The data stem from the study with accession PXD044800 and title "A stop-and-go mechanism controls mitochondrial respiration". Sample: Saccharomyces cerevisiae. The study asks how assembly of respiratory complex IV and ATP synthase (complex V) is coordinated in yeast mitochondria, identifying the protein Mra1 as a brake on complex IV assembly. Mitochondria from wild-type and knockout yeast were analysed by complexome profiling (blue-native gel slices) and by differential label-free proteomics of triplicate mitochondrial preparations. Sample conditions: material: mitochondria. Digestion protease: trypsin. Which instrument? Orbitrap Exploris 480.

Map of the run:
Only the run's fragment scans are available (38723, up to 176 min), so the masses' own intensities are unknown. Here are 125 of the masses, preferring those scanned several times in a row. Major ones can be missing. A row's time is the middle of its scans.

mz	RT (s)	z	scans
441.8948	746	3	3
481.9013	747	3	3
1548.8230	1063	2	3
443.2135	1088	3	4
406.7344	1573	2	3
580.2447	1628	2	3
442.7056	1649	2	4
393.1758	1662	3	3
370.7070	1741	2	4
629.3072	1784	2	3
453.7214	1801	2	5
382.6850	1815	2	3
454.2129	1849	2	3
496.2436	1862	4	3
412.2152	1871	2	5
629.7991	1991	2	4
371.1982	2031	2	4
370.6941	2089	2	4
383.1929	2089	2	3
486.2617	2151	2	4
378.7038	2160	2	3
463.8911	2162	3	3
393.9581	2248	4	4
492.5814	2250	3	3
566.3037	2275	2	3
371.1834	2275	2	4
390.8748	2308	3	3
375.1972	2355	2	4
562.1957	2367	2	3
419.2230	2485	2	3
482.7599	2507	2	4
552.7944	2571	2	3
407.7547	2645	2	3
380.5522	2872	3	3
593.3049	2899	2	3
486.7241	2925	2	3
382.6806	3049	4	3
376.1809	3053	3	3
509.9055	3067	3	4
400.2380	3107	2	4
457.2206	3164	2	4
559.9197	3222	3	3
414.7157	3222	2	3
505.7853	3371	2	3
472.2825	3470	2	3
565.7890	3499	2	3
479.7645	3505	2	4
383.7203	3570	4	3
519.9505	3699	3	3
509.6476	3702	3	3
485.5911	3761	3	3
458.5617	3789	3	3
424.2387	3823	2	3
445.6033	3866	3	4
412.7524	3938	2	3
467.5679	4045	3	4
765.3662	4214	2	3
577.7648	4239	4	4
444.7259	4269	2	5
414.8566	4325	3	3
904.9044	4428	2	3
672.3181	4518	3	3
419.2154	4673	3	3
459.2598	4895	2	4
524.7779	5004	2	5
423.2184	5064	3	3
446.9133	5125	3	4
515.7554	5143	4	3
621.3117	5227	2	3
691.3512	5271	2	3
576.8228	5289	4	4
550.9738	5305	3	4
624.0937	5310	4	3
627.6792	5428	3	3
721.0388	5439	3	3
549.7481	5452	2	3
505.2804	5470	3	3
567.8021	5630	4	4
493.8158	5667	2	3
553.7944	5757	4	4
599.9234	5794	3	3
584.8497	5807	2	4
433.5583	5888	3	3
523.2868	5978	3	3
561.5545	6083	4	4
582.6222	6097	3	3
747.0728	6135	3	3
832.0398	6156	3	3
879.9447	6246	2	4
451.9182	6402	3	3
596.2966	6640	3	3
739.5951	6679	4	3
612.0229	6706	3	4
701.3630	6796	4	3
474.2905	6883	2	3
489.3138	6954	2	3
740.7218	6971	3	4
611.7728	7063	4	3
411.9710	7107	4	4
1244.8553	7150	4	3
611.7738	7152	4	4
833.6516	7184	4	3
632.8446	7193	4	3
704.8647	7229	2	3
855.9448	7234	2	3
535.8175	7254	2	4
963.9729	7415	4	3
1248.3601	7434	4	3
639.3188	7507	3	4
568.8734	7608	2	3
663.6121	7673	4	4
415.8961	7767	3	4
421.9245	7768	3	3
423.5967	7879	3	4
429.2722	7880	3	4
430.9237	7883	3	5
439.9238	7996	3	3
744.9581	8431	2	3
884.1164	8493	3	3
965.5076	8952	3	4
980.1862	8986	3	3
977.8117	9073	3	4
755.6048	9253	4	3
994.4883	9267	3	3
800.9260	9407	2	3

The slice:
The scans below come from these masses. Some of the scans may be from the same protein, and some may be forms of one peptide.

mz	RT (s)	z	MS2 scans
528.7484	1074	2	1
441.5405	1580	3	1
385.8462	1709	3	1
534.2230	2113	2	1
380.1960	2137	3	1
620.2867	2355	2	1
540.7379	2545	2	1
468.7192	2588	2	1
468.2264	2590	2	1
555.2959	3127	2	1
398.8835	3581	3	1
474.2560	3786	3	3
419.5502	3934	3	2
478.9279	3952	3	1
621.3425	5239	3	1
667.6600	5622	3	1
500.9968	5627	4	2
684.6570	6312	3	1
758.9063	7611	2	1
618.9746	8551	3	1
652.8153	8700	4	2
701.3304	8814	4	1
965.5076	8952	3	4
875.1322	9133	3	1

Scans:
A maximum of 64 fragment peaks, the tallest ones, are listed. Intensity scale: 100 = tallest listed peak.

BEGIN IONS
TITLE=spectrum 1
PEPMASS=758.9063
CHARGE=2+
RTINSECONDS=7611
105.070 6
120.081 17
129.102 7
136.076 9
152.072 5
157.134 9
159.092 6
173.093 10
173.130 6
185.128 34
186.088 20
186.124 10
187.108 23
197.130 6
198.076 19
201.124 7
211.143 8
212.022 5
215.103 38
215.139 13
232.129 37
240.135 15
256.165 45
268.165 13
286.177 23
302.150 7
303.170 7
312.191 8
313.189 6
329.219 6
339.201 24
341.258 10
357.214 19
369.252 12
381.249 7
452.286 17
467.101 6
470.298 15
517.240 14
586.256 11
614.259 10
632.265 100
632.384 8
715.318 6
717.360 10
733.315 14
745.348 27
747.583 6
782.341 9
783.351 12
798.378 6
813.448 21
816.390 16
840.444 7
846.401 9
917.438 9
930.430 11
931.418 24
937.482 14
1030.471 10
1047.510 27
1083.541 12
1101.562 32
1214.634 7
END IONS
Peak identities: 232.129 (y2), 303.170 (y3), 1047.510 (y11), 185.128 (b2), 256.165 (b3), 369.252 (b4), 470.298 (b5), 1101.562 (b12), 1214.634 (b13), 215.103 (y2-NH3), 1030.471 (y11-NH3), 452.286 (b5-H2O), 1083.541 (b12-H2O), 157.134 (a2), 341.258 (a4), 268.165 (internal ALT-H2O), 286.177 (internal ALT), 302.150 (internal PGF), 312.191 (internal LTP), 357.214 (internal AALT), 517.240 (internal PGFSGA), 120.081 (immonium F)
Peptide matches: {"LAALTPGFSGADIANV": 0.90}
Source protein: Mitochondrial inner membrane m-AAA protease component YTA12 (YTA12, P40341)

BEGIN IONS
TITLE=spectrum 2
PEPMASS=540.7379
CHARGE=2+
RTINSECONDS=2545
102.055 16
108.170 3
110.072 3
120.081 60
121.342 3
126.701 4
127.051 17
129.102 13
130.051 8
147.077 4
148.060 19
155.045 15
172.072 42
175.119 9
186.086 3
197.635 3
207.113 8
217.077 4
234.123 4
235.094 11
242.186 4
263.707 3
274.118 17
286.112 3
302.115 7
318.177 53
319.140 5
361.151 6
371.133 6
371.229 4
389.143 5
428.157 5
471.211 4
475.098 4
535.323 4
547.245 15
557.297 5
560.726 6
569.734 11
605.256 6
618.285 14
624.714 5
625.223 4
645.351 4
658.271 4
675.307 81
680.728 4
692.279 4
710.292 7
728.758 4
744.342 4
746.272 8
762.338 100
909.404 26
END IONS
Peak identities: 175.119 (y1), 318.177 (y2), 547.245 (y4), 618.285 (y5), 675.307 (y6), 762.338 (y7), 909.404 (y8), 172.072 (b2), 319.140 (b3), 155.045 (b2-NH3), 302.115 (b3-NH3), 389.143 (b4-NH3), 746.272 (b8-NH3), 186.086 (internal AN), 120.081 (immonium F)
Peptide matches: {"GNFSGANDE[+14.0157]R": 0.90}
Source protein: Mitochondrial inner membrane m-AAA protease component YTA12 (YTA12, P40341)

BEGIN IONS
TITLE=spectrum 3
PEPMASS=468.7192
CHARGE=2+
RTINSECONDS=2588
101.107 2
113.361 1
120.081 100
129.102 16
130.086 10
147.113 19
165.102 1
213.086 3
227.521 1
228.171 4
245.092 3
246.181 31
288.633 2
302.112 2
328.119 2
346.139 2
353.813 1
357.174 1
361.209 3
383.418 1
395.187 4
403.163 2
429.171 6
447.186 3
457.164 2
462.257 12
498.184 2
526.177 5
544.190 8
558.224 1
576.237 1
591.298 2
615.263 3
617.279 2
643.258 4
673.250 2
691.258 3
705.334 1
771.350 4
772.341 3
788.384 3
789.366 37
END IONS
Peak identities: 147.113 (y1), 246.181 (y2), 361.209 (y3), 462.257 (y4), 591.298 (y5), 789.366 (y7), 395.187 (y7 2+), 245.092 (b2), 346.139 (b3), 576.237 (b5), 691.258 (b6), 129.102 (y1-H2O), 130.086 (y1-NH3), 228.171 (y2-H2O), 771.350 (y7-H2O), 772.341 (y7-NH3), 558.224 (b5-H2O), 673.250 (b6-H2O), 101.107 (immonium K), 120.081 (immonium F)
Peptide matches: {"FN[-17.0265]TETDVK": 0.75}
Source protein: Mitochondrial inner membrane m-AAA protease component YTA12 (YTA12, P40341), if the peptide is right

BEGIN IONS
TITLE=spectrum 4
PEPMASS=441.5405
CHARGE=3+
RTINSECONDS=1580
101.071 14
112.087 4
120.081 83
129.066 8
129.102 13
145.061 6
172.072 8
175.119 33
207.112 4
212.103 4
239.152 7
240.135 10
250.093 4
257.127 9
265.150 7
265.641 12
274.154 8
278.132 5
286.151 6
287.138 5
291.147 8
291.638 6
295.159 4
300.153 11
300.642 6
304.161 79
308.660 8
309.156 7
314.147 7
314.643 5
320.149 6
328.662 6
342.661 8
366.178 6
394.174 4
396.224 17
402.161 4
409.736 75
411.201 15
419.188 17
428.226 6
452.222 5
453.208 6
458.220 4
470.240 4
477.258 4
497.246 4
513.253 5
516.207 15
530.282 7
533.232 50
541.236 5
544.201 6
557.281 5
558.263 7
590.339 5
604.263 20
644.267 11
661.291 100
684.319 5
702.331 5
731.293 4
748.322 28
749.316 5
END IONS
Peak identities: 175.119 (y1), 304.161 (y2), 419.188 (y3), 533.232 (y4), 604.263 (y5), 661.291 (y6), 748.322 (y7), 428.226 (b4), 286.151 (y2-H2O), 287.138 (y2-NH3), 402.161 (y3-NH3), 516.207 (y4-NH3), 644.267 (y6-NH3), 731.293 (y7-NH3), 239.152 (b2-H2O), 240.135 (b2-NH3), 120.081 (b2-H2O 2+), 411.201 (b4-NH3), 557.281 (b5-H2O), 558.263 (b5-NH3), 101.071 (a1), 129.066 (internal GA), 145.061 (internal SG), 172.072 (internal GN), 112.087 (immonium R-NH3)
Peptide matches: {"QKGNFSGANDER": 0.99}
Source protein: Mitochondrial inner membrane m-AAA protease component YTA12 (YTA12, P40341)

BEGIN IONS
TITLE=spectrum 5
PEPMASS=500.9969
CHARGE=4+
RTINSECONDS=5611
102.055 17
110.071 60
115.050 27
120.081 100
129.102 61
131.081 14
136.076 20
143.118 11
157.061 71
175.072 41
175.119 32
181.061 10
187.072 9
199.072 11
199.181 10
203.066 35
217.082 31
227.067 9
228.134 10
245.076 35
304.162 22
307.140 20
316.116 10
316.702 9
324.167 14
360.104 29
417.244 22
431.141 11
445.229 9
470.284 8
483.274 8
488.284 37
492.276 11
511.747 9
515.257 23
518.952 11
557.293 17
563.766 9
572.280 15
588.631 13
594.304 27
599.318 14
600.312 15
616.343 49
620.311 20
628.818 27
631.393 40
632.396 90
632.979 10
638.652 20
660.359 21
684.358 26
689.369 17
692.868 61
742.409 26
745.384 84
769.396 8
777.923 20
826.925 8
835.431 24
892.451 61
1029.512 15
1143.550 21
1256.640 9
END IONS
Peak identities: 175.119 (y1), 304.162 (y2), 417.244 (y3), 488.284 (y4), 616.343 (y5), 745.384 (y6), 892.451 (y7), 1029.512 (y8), 515.257 (y8 2+), 1143.550 (y9), 572.280 (y9 2+), 1256.640 (y10), 628.818 (y10 2+), 692.868 (y11 2+), 742.409 (y12 2+), 777.923 (y13 2+), 518.952 (y13 3+), 835.431 (y14 2+), 557.293 (y14 3+), 600.312 (y15 3+), 638.652 (y16 3+), 203.066 (b2), 599.318 (y5-NH3), 563.766 (y9-NH3 2+), 620.311 (y10-NH3 2+), 684.358 (y11-NH3 2+), 826.925 (y14-NH3 2+), 175.072 (a2), 187.072 (internal DA), 217.082 (internal DE-CO), 227.067 (internal DE-H2O), 228.134 (internal LN), 245.076 (internal DE), 316.116 (internal EDA), 360.104 (internal DED), 431.141 (internal DEDA), 102.055 (immonium E), 110.071 (immonium H), 120.081 (immonium F)
Peptide matches: {"SDEDAVKLNHFEQAIER": 0.99}
Source protein: Mitochondrial inner membrane m-AAA protease component YTA12 (YTA12, P40341)

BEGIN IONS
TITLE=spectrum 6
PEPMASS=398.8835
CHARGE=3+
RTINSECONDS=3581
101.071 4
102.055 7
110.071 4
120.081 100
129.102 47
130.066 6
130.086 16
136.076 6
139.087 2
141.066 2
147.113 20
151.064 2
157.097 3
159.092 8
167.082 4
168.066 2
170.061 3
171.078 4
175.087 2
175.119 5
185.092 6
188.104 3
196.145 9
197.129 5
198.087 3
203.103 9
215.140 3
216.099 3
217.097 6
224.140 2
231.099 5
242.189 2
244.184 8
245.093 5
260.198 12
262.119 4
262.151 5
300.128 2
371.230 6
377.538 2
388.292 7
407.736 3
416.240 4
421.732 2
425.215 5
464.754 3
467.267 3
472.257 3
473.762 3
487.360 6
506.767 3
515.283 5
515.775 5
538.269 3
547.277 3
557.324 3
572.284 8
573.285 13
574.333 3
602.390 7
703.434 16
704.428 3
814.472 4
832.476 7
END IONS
Peak identities: 147.113 (y1), 260.198 (y2), 388.292 (y3), 487.360 (y4), 244.184 (y4 2+), 602.390 (y5), 703.434 (y6), 832.476 (y7), 467.267 (y8 2+), 262.119 (b2), 129.102 (y1-H2O), 130.086 (y1-NH3), 242.189 (y2-H2O), 814.472 (y7-H2O), 407.736 (y7-H2O 2+), 515.283 (y9-H2O 2+), 515.775 (y9-NH3 2+), 245.093 (b2-NH3), 188.104 (internal NT-CO), 198.087 (internal NT-H2O), 203.103 (internal TE-CO), 216.099 (internal NT), 231.099 (internal TE), 102.055 (immonium E), 120.081 (immonium F)
Peptide matches: {"FNTETDVKIK": 0.99}
Source protein: Mitochondrial inner membrane m-AAA protease component YTA12 (YTA12, P40341)

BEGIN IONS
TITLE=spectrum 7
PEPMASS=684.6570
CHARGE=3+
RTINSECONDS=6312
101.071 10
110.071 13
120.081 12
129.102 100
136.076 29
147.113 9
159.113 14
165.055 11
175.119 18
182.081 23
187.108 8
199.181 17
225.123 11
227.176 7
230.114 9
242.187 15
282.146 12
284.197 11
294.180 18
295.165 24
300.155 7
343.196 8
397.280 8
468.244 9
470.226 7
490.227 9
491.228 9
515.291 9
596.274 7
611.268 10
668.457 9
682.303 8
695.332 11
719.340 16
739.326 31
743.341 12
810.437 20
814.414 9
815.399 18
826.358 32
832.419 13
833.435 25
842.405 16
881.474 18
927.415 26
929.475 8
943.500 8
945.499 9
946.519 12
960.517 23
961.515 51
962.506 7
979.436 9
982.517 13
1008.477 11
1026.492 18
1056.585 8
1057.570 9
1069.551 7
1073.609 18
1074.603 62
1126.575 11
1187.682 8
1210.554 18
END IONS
Peak identities: 147.113 (y1), 294.180 (y2), 611.268 (y5), 682.303 (y6), 739.326 (y7), 826.358 (y8), 927.415 (y9), 1210.554 (y12), 187.108 (b2), 695.332 (b6), 842.405 (b7), 470.226 (b8 2+), 1026.492 (b9), 129.102 (y1-H2O), 1008.477 (b9-H2O), 159.113 (a2), 814.414 (a7), 110.071 (immonium H), 120.081 (immonium F)
Peptide matches: {"VSEELHFPSVTSGASDDFK": 0.99}
Source protein: Mitochondrial inner membrane m-AAA protease component YTA12 (YTA12, P40341)

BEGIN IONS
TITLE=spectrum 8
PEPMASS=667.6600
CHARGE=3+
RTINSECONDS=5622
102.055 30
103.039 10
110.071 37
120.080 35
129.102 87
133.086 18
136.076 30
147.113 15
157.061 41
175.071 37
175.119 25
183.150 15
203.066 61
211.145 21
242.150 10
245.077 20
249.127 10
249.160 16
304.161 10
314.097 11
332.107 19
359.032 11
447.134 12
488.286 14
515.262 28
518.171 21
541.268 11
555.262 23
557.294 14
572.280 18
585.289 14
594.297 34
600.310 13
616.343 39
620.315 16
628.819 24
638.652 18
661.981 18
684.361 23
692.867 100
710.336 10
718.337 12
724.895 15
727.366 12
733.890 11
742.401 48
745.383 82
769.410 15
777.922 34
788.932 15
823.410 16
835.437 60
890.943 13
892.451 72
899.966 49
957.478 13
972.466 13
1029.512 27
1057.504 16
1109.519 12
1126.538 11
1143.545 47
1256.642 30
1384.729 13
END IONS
Same neutral mass as scan 5, in a different charge state and at about the same time. The peaks in common include scan 5's y10 2+, y11 2+, y12 2+, y13 2+, y14 2+, y14 3+, y15 3+ and y16 3+.
Peak identities: 175.119 (y1), 304.161 (y2), 488.286 (y4), 616.343 (y5), 745.383 (y6), 892.451 (y7), 1029.512 (y8), 515.262 (y8 2+), 1143.545 (y9), 572.280 (y9 2+), 1256.642 (y10), 628.819 (y10 2+), 1384.729 (y11), 692.867 (y11 2+), 742.401 (y12 2+), 777.922 (y13 2+), 835.437 (y14 2+), 557.294 (y14 3+), 899.966 (y15 2+), 600.310 (y15 3+), 957.478 (y16 2+), 638.652 (y16 3+), 203.066 (b2), 332.107 (b3), 447.134 (b4), 518.171 (b5), 972.466 (b9), 1109.519 (b10), 555.262 (b10 2+), 727.366 (y6-H2O), 1126.538 (y9-NH3), 620.315 (y10-NH3 2+), 684.361 (y11-NH3 2+), 733.890 (y12-NH3 2+), 769.410 (y13-NH3 2+), 890.943 (y15-H2O 2+), 314.097 (b3-H2O), 175.071 (a2), 661.981 (precursor-NH3 3+), 245.077 (internal DE), 102.055 (immonium E), 110.071 (immonium H), 120.080 (immonium F)
Peptide matches: {"SDEDAVKLNHFEQAIER": 0.99}
Source protein: Mitochondrial inner membrane m-AAA protease component YTA12 (YTA12, P40341)

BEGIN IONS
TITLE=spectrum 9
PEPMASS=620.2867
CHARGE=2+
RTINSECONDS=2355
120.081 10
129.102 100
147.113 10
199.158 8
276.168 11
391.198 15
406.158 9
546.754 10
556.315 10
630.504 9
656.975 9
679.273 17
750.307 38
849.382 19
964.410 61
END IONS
Peak identities: 147.113 (y1), 679.273 (y6), 750.307 (y7), 849.382 (y8), 964.410 (y9), 546.754 (y10 2+), 276.168 (b2), 391.198 (b3), 129.102 (y1-H2O), 120.081 (immonium F)
Peptide matches: {"FKDVAGC[+57.0215]DEAK": 0.99}
Source protein: Mitochondrial inner membrane m-AAA protease component YTA12 (YTA12, P40341)

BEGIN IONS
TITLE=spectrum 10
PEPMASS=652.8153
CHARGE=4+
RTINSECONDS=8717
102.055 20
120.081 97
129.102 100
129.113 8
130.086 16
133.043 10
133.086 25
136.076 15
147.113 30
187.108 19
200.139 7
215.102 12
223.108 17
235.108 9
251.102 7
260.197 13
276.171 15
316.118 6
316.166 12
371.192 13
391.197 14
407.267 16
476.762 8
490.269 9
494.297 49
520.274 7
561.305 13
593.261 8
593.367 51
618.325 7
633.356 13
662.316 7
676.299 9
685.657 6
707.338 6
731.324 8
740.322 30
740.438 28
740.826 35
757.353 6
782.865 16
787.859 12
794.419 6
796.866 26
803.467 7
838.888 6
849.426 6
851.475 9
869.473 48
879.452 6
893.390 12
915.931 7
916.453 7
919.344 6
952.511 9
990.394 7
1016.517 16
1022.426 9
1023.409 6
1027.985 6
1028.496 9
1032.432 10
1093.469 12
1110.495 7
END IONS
Against scan 9, this peptide measures about 1368.67 Da heavier. The peaks in common include that scan's b2, b3 and y1.
Peak identities: 147.113 (y1), 260.197 (y2), 407.267 (y3), 494.297 (y4), 593.367 (y5), 740.438 (y6), 869.473 (y7), 1016.517 (y8), 915.931 (y15 2+), 276.171 (b2), 391.197 (b3), 490.269 (b4), 561.305 (b5), 618.325 (b6), 893.390 (b8), 1022.426 (b9), 1093.469 (b10), 740.322 (b13 2+), 796.866 (b14 2+), 129.102 (y1-H2O), 130.086 (y1-NH3), 851.475 (y7-H2O), 952.511 (y8-CH4SO), 849.426 (y14-H2O 2+), 731.324 (b13-H2O 2+), 787.859 (b14-H2O 2+), 187.108 (internal VS), 200.139 (internal AK), 215.102 (internal DV), 235.108 (internal SF), 102.055 (immonium E), 120.081 (immonium F), 133.043 (immonium C(cam)), 740.826 (b13 2+ 13C)
Peptide matches: {"FKDVAGC[+57.0215]DEAKEEIM[+15.9949]EFVSFLK": 0.99}
Source protein: Mitochondrial inner membrane m-AAA protease component YTA12 (YTA12, P40341)

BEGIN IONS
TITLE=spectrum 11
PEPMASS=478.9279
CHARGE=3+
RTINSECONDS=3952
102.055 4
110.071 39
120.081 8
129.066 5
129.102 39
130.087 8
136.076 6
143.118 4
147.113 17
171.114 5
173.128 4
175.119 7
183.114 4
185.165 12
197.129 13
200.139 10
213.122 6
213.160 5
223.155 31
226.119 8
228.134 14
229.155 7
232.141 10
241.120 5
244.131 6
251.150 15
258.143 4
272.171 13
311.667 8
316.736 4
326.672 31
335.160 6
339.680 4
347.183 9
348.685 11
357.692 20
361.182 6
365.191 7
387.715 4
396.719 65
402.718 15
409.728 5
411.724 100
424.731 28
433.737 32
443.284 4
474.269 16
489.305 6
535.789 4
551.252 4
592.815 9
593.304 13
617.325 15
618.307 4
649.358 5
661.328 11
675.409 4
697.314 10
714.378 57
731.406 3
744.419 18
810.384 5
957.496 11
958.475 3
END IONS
Peak identities: 175.119 (y1), 232.141 (y2), 361.182 (y3), 474.269 (y4), 617.325 (y5), 714.378 (y6), 357.692 (y6 2+), 957.496 (y8), 535.789 (y9 2+), 592.815 (y10 2+), 649.358 (y11 2+), 251.150 (b2), 365.191 (b3), 593.304 (b5), 409.728 (b7 2+), 348.685 (y6-H2O 2+), 347.183 (b3-H2O), 223.155 (a2), 102.055 (immonium E), 110.071 (immonium H)
Peptide matches: {"HINIDKPE[+14.0157]LEGR": 0.90}
Source protein: Mitochondrial inner membrane m-AAA protease component YTA12 (YTA12, P40341)

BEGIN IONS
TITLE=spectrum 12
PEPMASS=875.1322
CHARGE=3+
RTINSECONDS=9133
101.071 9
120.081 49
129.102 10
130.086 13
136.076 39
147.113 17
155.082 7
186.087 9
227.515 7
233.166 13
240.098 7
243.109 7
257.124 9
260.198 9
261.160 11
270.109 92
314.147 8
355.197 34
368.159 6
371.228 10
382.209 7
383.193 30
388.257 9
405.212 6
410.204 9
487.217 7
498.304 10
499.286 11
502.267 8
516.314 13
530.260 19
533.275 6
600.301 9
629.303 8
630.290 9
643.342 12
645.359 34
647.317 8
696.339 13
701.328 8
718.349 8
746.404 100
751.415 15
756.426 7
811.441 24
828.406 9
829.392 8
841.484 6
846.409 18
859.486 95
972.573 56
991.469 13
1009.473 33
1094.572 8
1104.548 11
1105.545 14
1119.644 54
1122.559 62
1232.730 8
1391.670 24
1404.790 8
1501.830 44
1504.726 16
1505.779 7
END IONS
Peak identities: 147.113 (y1), 260.198 (y2), 388.257 (y3), 516.314 (y4), 645.359 (y5), 746.404 (y6), 859.486 (y7), 972.573 (y8), 1119.644 (y9), 1232.730 (y10), 1404.790 (y12), 1501.830 (y13), 751.415 (y13 2+), 186.087 (b2), 243.109 (b3), 314.147 (b4), 647.317 (b7), 718.349 (b8), 846.409 (b9), 1009.473 (b10), 1122.559 (b11), 1391.670 (b14), 1504.726 (b15), 129.102 (y1-H2O), 130.086 (y1-NH3), 371.228 (y3-NH3), 498.304 (y4-H2O), 499.286 (y4-NH3), 841.484 (y7-H2O), 410.204 (b5-NH3), 629.303 (b7-H2O), 630.290 (b7-NH3), 701.328 (b8-NH3), 828.406 (b9-H2O), 829.392 (b9-NH3), 991.469 (b10-H2O), 1104.548 (b11-H2O), 1105.545 (b11-NH3), 1094.572 (a11), 155.082 (internal PG), 233.166 (internal IF-CO), 257.124 (internal QQ), 261.160 (internal IF), 270.109 (internal PGD), 383.193 (internal LPGD), 405.212 (internal QYL), 487.217 (internal TEQQ), 502.267 (internal QYLP), 530.260 (internal PGDIF), 643.342 (internal PGDIFL), 101.071 (immonium Q), 120.081 (immonium F), 136.076 (immonium Y)
Peptide matches: {"GQGALGYAQYLPGDIFLLTEQQLK": 0.99}
Source protein: Mitochondrial inner membrane m-AAA protease component YTA12 (YTA12, P40341)

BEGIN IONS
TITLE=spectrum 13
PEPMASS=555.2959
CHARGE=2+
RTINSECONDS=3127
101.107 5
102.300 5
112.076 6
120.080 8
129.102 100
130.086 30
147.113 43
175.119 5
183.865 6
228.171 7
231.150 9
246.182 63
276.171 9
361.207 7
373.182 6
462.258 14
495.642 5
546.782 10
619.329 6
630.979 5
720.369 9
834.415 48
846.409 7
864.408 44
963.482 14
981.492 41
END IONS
Peak identities: -
Peptide matches: none found

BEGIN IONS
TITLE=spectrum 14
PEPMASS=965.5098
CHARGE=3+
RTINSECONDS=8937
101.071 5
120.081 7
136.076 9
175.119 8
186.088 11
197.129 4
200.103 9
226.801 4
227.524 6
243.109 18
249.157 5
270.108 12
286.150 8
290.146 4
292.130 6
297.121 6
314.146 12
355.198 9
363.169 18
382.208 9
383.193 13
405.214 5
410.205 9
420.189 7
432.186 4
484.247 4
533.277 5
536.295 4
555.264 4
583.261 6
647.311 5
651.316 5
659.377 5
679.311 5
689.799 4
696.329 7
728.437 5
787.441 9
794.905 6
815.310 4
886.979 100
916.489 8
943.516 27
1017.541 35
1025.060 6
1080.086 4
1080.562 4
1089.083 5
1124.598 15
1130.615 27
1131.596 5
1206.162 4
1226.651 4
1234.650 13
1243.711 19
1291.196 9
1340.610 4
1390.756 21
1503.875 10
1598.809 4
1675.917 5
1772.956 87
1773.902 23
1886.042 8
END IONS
Compared with scan 12, the neutral mass is about 271.13 Da heavier. Recurring here: that scan's b2, b3, b4 and b7. Moved by the same mass: that scan's y3 to 659.377 (y5 here), y4 to 787.441 (y6 here), y5 to 916.489 (y7 here), y6 to 1017.541 (y8 here), y7 to 1130.615 (y9 here).
Peak identities: 175.119 (y1), 290.146 (y2), 659.377 (y5), 787.441 (y6), 916.489 (y7), 1017.541 (y8), 1130.615 (y9), 1243.711 (y10), 1390.756 (y11), 1503.875 (y12), 1675.917 (y14), 1772.956 (y15), 886.979 (y15 2+), 1886.042 (y16), 943.516 (y16 2+), 1025.060 (y17 2+), 1089.083 (y18 2+), 1124.598 (y19 2+), 1234.650 (y21 2+), 1291.196 (y22 2+), 186.088 (b2), 243.109 (b3), 314.146 (b4), 484.247 (b6), 647.311 (b7), 1226.651 (y10-NH3), 1080.086 (y18-H2O 2+), 1080.562 (y18-NH3 2+), 297.121 (b4-NH3), 410.205 (b5-NH3), 286.150 (a4), 200.103 (internal AQ), 270.108 (internal PGD), 292.130 (internal QY), 363.169 (internal YAQ), 383.193 (internal LPGD), 405.214 (internal QYL), 420.189 (internal GYAQ), 101.071 (immonium Q), 120.081 (immonium F), 136.076 (immonium Y)
Peptide matches: {"GQGALGYAQYLPGDIFLLTEQQLKDR": 0.99}
Source protein: Mitochondrial inner membrane m-AAA protease component YTA12 (YTA12, P40341)

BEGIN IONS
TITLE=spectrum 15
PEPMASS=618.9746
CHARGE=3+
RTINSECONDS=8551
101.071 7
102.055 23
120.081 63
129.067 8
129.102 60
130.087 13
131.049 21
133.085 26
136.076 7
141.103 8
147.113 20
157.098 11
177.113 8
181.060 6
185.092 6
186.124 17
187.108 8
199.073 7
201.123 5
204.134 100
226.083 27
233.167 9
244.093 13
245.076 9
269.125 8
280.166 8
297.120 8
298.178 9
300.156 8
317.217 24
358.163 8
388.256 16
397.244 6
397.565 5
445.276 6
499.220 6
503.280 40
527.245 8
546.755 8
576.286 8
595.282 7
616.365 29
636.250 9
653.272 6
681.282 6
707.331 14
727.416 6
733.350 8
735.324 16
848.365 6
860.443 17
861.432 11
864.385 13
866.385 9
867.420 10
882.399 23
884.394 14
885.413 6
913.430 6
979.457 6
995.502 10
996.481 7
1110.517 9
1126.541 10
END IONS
Peak identities: -
Peptide matches: none found

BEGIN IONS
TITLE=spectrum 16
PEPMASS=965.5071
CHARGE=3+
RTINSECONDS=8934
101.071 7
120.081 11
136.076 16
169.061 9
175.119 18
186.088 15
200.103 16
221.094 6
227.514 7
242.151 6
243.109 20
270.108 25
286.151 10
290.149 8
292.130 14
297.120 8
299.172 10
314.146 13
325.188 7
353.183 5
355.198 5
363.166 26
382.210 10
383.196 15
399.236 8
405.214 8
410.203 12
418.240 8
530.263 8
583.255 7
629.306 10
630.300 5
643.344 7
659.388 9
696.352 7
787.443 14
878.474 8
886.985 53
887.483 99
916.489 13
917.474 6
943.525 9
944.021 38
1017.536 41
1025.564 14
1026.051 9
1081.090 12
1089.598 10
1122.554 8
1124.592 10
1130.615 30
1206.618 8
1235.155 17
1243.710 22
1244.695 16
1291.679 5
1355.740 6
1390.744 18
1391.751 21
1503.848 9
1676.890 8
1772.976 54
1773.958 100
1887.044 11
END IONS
Same precursor as scan 14 and at about the same time. Recurring here: scan 14's y9, y10, y11, y12, y15, y15 2+, y16 2+ and y19 2+.
Peak identities: 175.119 (y1), 290.149 (y2), 418.240 (y3), 659.388 (y5), 787.443 (y6), 916.489 (y7), 1017.536 (y8), 1130.615 (y9), 1243.710 (y10), 1390.744 (y11), 1503.848 (y12), 1772.976 (y15), 886.985 (y15 2+), 943.525 (y16 2+), 1124.592 (y19 2+), 186.088 (b2), 243.109 (b3), 314.146 (b4), 1122.554 (b11), 878.474 (y15-NH3 2+), 169.061 (b2-NH3), 297.120 (b4-NH3), 410.203 (b5-NH3), 629.306 (b7-H2O), 630.300 (b7-NH3), 286.151 (a4), 200.103 (internal AQ), 221.094 (internal GY), 242.151 (internal QL), 270.108 (internal PGD), 292.130 (internal QY), 299.172 (internal GALG), 363.166 (internal YAQ), 383.196 (internal LPGD), 405.214 (internal QYL), 530.263 (internal PGDIF), 643.344 (internal PGDIFL), 101.071 (immonium Q), 120.081 (immonium F), 136.076 (immonium Y), 887.483 (y15 2+ 13C), 1391.751 (y11 13C)
Peptide matches: {"GQGALGYAQYLPGDIFLLTEQQLKDR": 0.99}
Source protein: Mitochondrial inner membrane m-AAA protease component YTA12 (YTA12, P40341)

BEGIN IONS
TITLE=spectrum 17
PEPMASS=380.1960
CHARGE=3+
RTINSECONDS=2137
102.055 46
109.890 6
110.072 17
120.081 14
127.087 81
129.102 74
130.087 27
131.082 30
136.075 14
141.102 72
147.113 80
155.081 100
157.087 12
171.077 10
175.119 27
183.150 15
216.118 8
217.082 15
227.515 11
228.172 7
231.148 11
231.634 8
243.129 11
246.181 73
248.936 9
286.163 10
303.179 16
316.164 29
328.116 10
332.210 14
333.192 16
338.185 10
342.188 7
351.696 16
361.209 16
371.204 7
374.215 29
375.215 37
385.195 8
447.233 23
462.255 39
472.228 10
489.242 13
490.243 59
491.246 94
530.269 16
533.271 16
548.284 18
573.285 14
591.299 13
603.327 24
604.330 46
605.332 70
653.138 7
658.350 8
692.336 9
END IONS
Peak identities: 147.113 (y1), 246.181 (y2), 361.209 (y3), 462.255 (y4), 231.634 (y4 2+), 591.299 (y5), 333.192 (b2), 447.233 (b3), 548.284 (b4), 129.102 (y1-H2O), 130.087 (y1-NH3), 228.172 (y2-H2O), 573.285 (y5-H2O), 316.164 (b2-NH3), 530.269 (b4-H2O), 102.055 (immonium E), 120.081 (immonium F)
Peptide matches: {"K[+57.0215]FNTETDVK": 0.40, "[+57.0215]-KFNTETDVK": 0.35}
Source protein: Mitochondrial inner membrane m-AAA protease component YTA12 (YTA12, P40341), if the peptide is right

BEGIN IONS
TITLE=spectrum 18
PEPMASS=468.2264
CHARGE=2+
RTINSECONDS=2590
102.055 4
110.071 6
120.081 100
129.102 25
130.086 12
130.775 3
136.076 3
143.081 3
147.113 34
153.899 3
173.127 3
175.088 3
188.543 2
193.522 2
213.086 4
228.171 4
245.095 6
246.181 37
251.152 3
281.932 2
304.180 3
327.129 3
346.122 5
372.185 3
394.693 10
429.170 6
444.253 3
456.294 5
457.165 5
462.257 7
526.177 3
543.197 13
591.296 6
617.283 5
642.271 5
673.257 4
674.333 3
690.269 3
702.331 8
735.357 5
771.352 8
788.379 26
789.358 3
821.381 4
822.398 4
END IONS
Peak identities: 147.113 (y1), 246.181 (y2), 462.257 (y4), 591.296 (y5), 674.333 (y6), 788.379 (y7), 394.693 (y7 2+), 690.269 (b6), 129.102 (y1-H2O), 130.086 (y1-NH3), 228.171 (y2-H2O), 771.352 (y7-NH3), 245.095 (b2-NH3), 213.086 (internal T[-18.0106]E), 327.129 (internal NT[-18.0106]E), 346.122 (internal ETD), 102.055 (immonium E), 120.081 (immonium F)
Peptide matches: {"FNT[-18.0106]ETDVK": 0.85}
Source protein: Mitochondrial inner membrane m-AAA protease component YTA12 (YTA12, P40341)

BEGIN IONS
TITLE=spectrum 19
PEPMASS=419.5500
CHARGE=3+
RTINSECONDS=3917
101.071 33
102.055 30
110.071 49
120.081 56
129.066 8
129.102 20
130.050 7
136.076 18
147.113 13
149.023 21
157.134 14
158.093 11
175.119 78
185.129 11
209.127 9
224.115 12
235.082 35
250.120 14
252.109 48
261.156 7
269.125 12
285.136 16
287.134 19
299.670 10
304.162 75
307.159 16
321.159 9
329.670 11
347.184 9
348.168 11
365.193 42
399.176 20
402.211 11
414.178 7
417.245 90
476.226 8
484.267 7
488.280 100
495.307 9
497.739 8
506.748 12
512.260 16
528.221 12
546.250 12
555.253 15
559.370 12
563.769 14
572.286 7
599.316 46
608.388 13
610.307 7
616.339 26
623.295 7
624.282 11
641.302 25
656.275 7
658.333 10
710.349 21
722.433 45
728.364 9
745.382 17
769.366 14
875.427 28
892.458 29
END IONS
Relative to scan 8, the neutral mass is about 744.33 Da lighter. Shared peaks include scan 8's y1, y2, y4, y5, y6, y7 and y9 2+. Shifted by that mass: scan 8's b10 to 365.193 (b3 here).
Peak identities: 175.119 (y1), 304.162 (y2), 417.245 (y3), 209.127 (y3 2+), 488.280 (y4), 616.339 (y5), 745.382 (y6), 892.458 (y7), 572.286 (y9 2+), 365.193 (b3), 512.260 (b4), 641.302 (b5), 321.159 (b5 2+), 769.366 (b6), 158.093 (y1-NH3), 287.134 (y2-NH3), 599.316 (y5-NH3), 299.670 (y5-H2O 2+), 728.364 (y6-NH3), 875.427 (y7-NH3), 506.748 (y8-NH3 2+), 563.769 (y9-NH3 2+), 347.184 (b3-H2O), 348.168 (b3-NH3), 623.295 (b5-H2O), 624.282 (b5-NH3), 484.267 (a4), 157.134 (internal AI-CO), 185.129 (internal AI), 224.115 (internal NH-CO), 252.109 (internal NH), 285.136 (internal HF), 399.176 (internal NHF), 414.178 (internal HFE), 528.221 (internal NHFE), 101.071 (immonium Q), 102.055 (immonium E), 110.071 (immonium H), 120.081 (immonium F)
Peptide matches: {"LNHFEQAIER": 0.99}
Source protein: Mitochondrial inner membrane m-AAA protease component YTA12 (YTA12, P40341)

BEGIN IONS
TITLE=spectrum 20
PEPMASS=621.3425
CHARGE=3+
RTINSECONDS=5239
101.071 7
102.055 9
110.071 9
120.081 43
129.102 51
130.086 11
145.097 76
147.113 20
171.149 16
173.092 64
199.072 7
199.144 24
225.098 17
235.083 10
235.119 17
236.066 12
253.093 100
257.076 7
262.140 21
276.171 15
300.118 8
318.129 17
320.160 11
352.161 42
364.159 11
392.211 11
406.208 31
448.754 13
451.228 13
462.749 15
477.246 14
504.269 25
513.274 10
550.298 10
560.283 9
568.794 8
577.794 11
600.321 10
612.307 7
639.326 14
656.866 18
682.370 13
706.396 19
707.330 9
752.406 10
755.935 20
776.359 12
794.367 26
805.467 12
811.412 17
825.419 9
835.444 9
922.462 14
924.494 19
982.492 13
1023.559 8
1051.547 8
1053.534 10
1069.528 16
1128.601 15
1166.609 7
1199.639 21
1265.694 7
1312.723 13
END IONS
Peak identities: 147.113 (y1), 262.140 (y2), 1128.601 (y10), 1199.639 (y11), 600.321 (y11 2+), 1312.723 (y12), 656.866 (y12 2+), 706.396 (y13 2+), 755.935 (y14 2+), 805.467 (y15 2+), 253.093 (b2), 352.161 (b3), 451.228 (b4), 550.298 (b5), 129.102 (y1-H2O), 130.086 (y1-NH3), 235.083 (b2-H2O), 225.098 (a2), 110.071 (immonium H)
Peptide matches: {"DHVVVLAGTNRPDILDK": 0.99}
Source protein: Mitochondrial inner membrane m-AAA protease component YTA12 (YTA12, P40341)

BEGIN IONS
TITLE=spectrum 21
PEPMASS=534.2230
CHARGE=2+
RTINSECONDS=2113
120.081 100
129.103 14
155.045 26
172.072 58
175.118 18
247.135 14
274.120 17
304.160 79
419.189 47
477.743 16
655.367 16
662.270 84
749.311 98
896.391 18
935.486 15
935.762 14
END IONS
Relative to scan 2, this peptide measures about 13.03 Da lighter. The peaks in common include that scan's b2 and y1. Shifted by that mass: that scan's y6 to 662.270, y7 to 749.311, y8 to 896.391.
Peak identities: 175.118 (y1), 304.160 (y2), 419.189 (y3), 662.270 (y6), 749.311 (y7), 896.391 (y8), 172.072 (b2), 155.045 (b2-NH3), 120.081 (immonium F)
Peptide matches: {"GNFSGAN[+0.9840]DER": 0.98}
Source protein: Mitochondrial inner membrane m-AAA protease component YTA12 (YTA12, P40341)

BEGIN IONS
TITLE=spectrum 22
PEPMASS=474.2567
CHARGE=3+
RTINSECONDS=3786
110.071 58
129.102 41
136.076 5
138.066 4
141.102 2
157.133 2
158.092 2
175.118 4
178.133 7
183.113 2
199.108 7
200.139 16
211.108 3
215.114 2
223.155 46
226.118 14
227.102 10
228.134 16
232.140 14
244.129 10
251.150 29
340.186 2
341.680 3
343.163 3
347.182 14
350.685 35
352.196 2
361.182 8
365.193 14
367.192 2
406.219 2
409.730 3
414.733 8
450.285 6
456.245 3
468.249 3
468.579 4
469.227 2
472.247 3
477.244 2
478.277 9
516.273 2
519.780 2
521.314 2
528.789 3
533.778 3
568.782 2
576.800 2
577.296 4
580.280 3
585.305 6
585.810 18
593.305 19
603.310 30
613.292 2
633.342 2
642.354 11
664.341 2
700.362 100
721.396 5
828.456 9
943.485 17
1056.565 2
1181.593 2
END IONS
Relative to scan 11, this peptide measures about 14.01 Da lighter. Shared peaks include scan 11's b2, b3, b5, b7 2+, y1, y2 and y3. Moved by the same mass, divided by the ion's charge: scan 11's y5 to 603.310, y6 to 700.362, y6 2+ to 350.685, y8 to 943.485, y9 2+ to 528.789.
Peak identities: 175.118 (y1), 232.140 (y2), 361.182 (y3), 603.310 (y5), 700.362 (y6), 350.685 (y6 2+), 828.456 (y7), 414.733 (y7 2+), 943.485 (y8), 472.247 (y8 2+), 1056.565 (y9), 528.789 (y9 2+), 585.810 (y10 2+), 642.354 (y11 2+), 251.150 (b2), 365.193 (b3), 478.277 (b4), 593.305 (b5), 721.396 (b6), 409.730 (b7 2+), 158.092 (y1-NH3), 215.114 (y2-NH3), 585.305 (y5-H2O), 341.680 (y6-H2O 2+), 406.219 (y7-NH3 2+), 519.780 (y9-H2O 2+), 576.800 (y10-H2O 2+), 577.296 (y10-NH3 2+), 633.342 (y11-H2O 2+), 347.182 (b3-H2O), 352.196 (b6-H2O 2+), 223.155 (a2), 450.285 (a4), 468.249 (precursor-H2O 3+), 468.579 (precursor-NH3 3+), 199.108 (internal PE-CO), 200.139 (internal IN-CO), 227.102 (internal PE), 228.134 (internal IN), 244.129 (internal DK), 340.186 (internal PEL), 343.163 (internal NID), 456.245 (internal INID), 469.227 (internal PELE), 110.071 (immonium H)
Peptide matches: {"HINIDKPELEGR": 0.99}
Source protein: Mitochondrial inner membrane m-AAA protease component YTA12 (YTA12, P40341)

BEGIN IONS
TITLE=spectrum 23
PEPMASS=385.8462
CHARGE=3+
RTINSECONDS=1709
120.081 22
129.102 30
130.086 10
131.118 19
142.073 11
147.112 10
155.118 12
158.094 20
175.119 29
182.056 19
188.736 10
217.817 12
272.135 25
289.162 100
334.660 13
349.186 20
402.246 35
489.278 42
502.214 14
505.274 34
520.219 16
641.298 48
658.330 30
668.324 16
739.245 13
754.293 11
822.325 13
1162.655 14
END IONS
Peak identities: 175.119 (y1), 289.162 (y3), 402.246 (y4), 489.278 (y5), 272.135 (b2), 520.219 (b4), 754.293 (b6), 158.094 (y1-NH3)
Peptide matches: {"DRM[+15.9949]TM[+15.9949]SLGGR": 0.99}
Source protein: Mitochondrial inner membrane m-AAA protease component YTA12 (YTA12, P40341)

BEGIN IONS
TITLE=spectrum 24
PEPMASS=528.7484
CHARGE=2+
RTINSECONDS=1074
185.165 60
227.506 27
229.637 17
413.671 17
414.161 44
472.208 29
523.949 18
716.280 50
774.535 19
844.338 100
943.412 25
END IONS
Peak identities: 716.280 (y5), 844.338 (y6), 943.412 (y7), 472.208 (y7 2+), 413.671 (y6-H2O 2+), 414.161 (y6-NH3 2+), 185.165 (a2)
Peptide matches: {"IVQEC[+57.0215]HDR": 0.90}
Source protein: Mitochondrial inner membrane m-AAA protease component YTA12 (YTA12, P40341)

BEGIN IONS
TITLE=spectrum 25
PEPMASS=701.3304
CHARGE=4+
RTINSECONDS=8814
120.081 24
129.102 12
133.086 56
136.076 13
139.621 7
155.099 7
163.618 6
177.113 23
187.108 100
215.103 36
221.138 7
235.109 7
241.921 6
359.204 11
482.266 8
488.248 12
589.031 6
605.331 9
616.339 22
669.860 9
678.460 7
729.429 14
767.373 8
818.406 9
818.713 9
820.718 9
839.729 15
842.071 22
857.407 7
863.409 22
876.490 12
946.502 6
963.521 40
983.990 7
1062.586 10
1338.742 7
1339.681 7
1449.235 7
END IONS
Peak identities: 359.204 (y3), 488.248 (y4), 616.339 (y5), 729.429 (y6), 876.490 (y7), 963.521 (y8), 482.266 (y8 2+), 1062.586 (y9), 605.331 (y10 2+), 669.860 (y11 2+), 767.373 (y19 3+), 820.718 (y20 3+), 839.729 (y21 3+), 863.409 (y22 3+), 215.103 (b2), 946.502 (y8-NH3), 983.990 (y16-H2O 2+), 187.108 (a2), 235.109 (internal SF), 120.081 (immonium F)
Peptide matches: {"DVAGC[+57.0215]DEAKEEIM[+15.9949]EFVSFLKEPSR": 0.99}
Source protein: Mitochondrial inner membrane m-AAA protease component YTA12 (YTA12, P40341)

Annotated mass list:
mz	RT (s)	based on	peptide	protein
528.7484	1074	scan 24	IVQEC[+57.0215]HDR	YTA12
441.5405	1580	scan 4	QKGNFSGANDER	YTA12
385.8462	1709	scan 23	DRM[+15.9949]TM[+15.9949]SLGGR	YTA12
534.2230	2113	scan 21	GNFSGAN[+0.9840]DER	YTA12
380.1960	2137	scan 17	K[+57.0215]FNTETDVK (only a guess)	YTA12, if the peptide is right
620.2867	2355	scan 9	FKDVAGC[+57.0215]DEAK	YTA12
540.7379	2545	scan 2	GNFSGANDE[+14.0157]R	YTA12
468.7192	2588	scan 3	FN[-17.0265]TETDVK (uncertain)	YTA12, if the peptide is right
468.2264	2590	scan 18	FNT[-18.0106]ETDVK	YTA12
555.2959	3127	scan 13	no label	-
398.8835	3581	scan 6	FNTETDVKIK	YTA12
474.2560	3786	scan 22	HINIDKPELEGR	YTA12
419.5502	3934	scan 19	LNHFEQAIER	YTA12
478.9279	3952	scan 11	HINIDKPE[+14.0157]LEGR	YTA12
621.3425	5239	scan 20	DHVVVLAGTNRPDILDK	YTA12
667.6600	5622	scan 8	SDEDAVKLNHFEQAIER	YTA12
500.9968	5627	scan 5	SDEDAVKLNHFEQAIER	YTA12
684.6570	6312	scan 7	VSEELHFPSVTSGASDDFK	YTA12
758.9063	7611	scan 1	LAALTPGFSGADIANV	YTA12
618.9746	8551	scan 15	no label	-
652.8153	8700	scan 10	FKDVAGC[+57.0215]DEAKEEIM[+15.9949]EFVSFLK	YTA12
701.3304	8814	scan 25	DVAGC[+57.0215]DEAKEEIM[+15.9949]EFVSFLKEPSR	YTA12
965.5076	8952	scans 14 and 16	GQGALGYAQYLPGDIFLLTEQQLKDR	YTA12
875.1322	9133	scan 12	GQGALGYAQYLPGDIFLLTEQQLK	YTA12

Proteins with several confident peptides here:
- Scans 1, 2, 4, 5, 6, 7, 8, 9, 10, 11, 12, 14, 16, 18, 19, 20, 21, 22, 23, 24 and 25: 17 peptides of Mitochondrial inner membrane m-AAA protease component YTA12 (YTA12, P40341). These scans cover residues 337-372, 457-468, 486-502, 513-524, 548-563, 574-590, 639-691 and 742-749 of its 825 residues. Scans 3 and 17 may belong here too.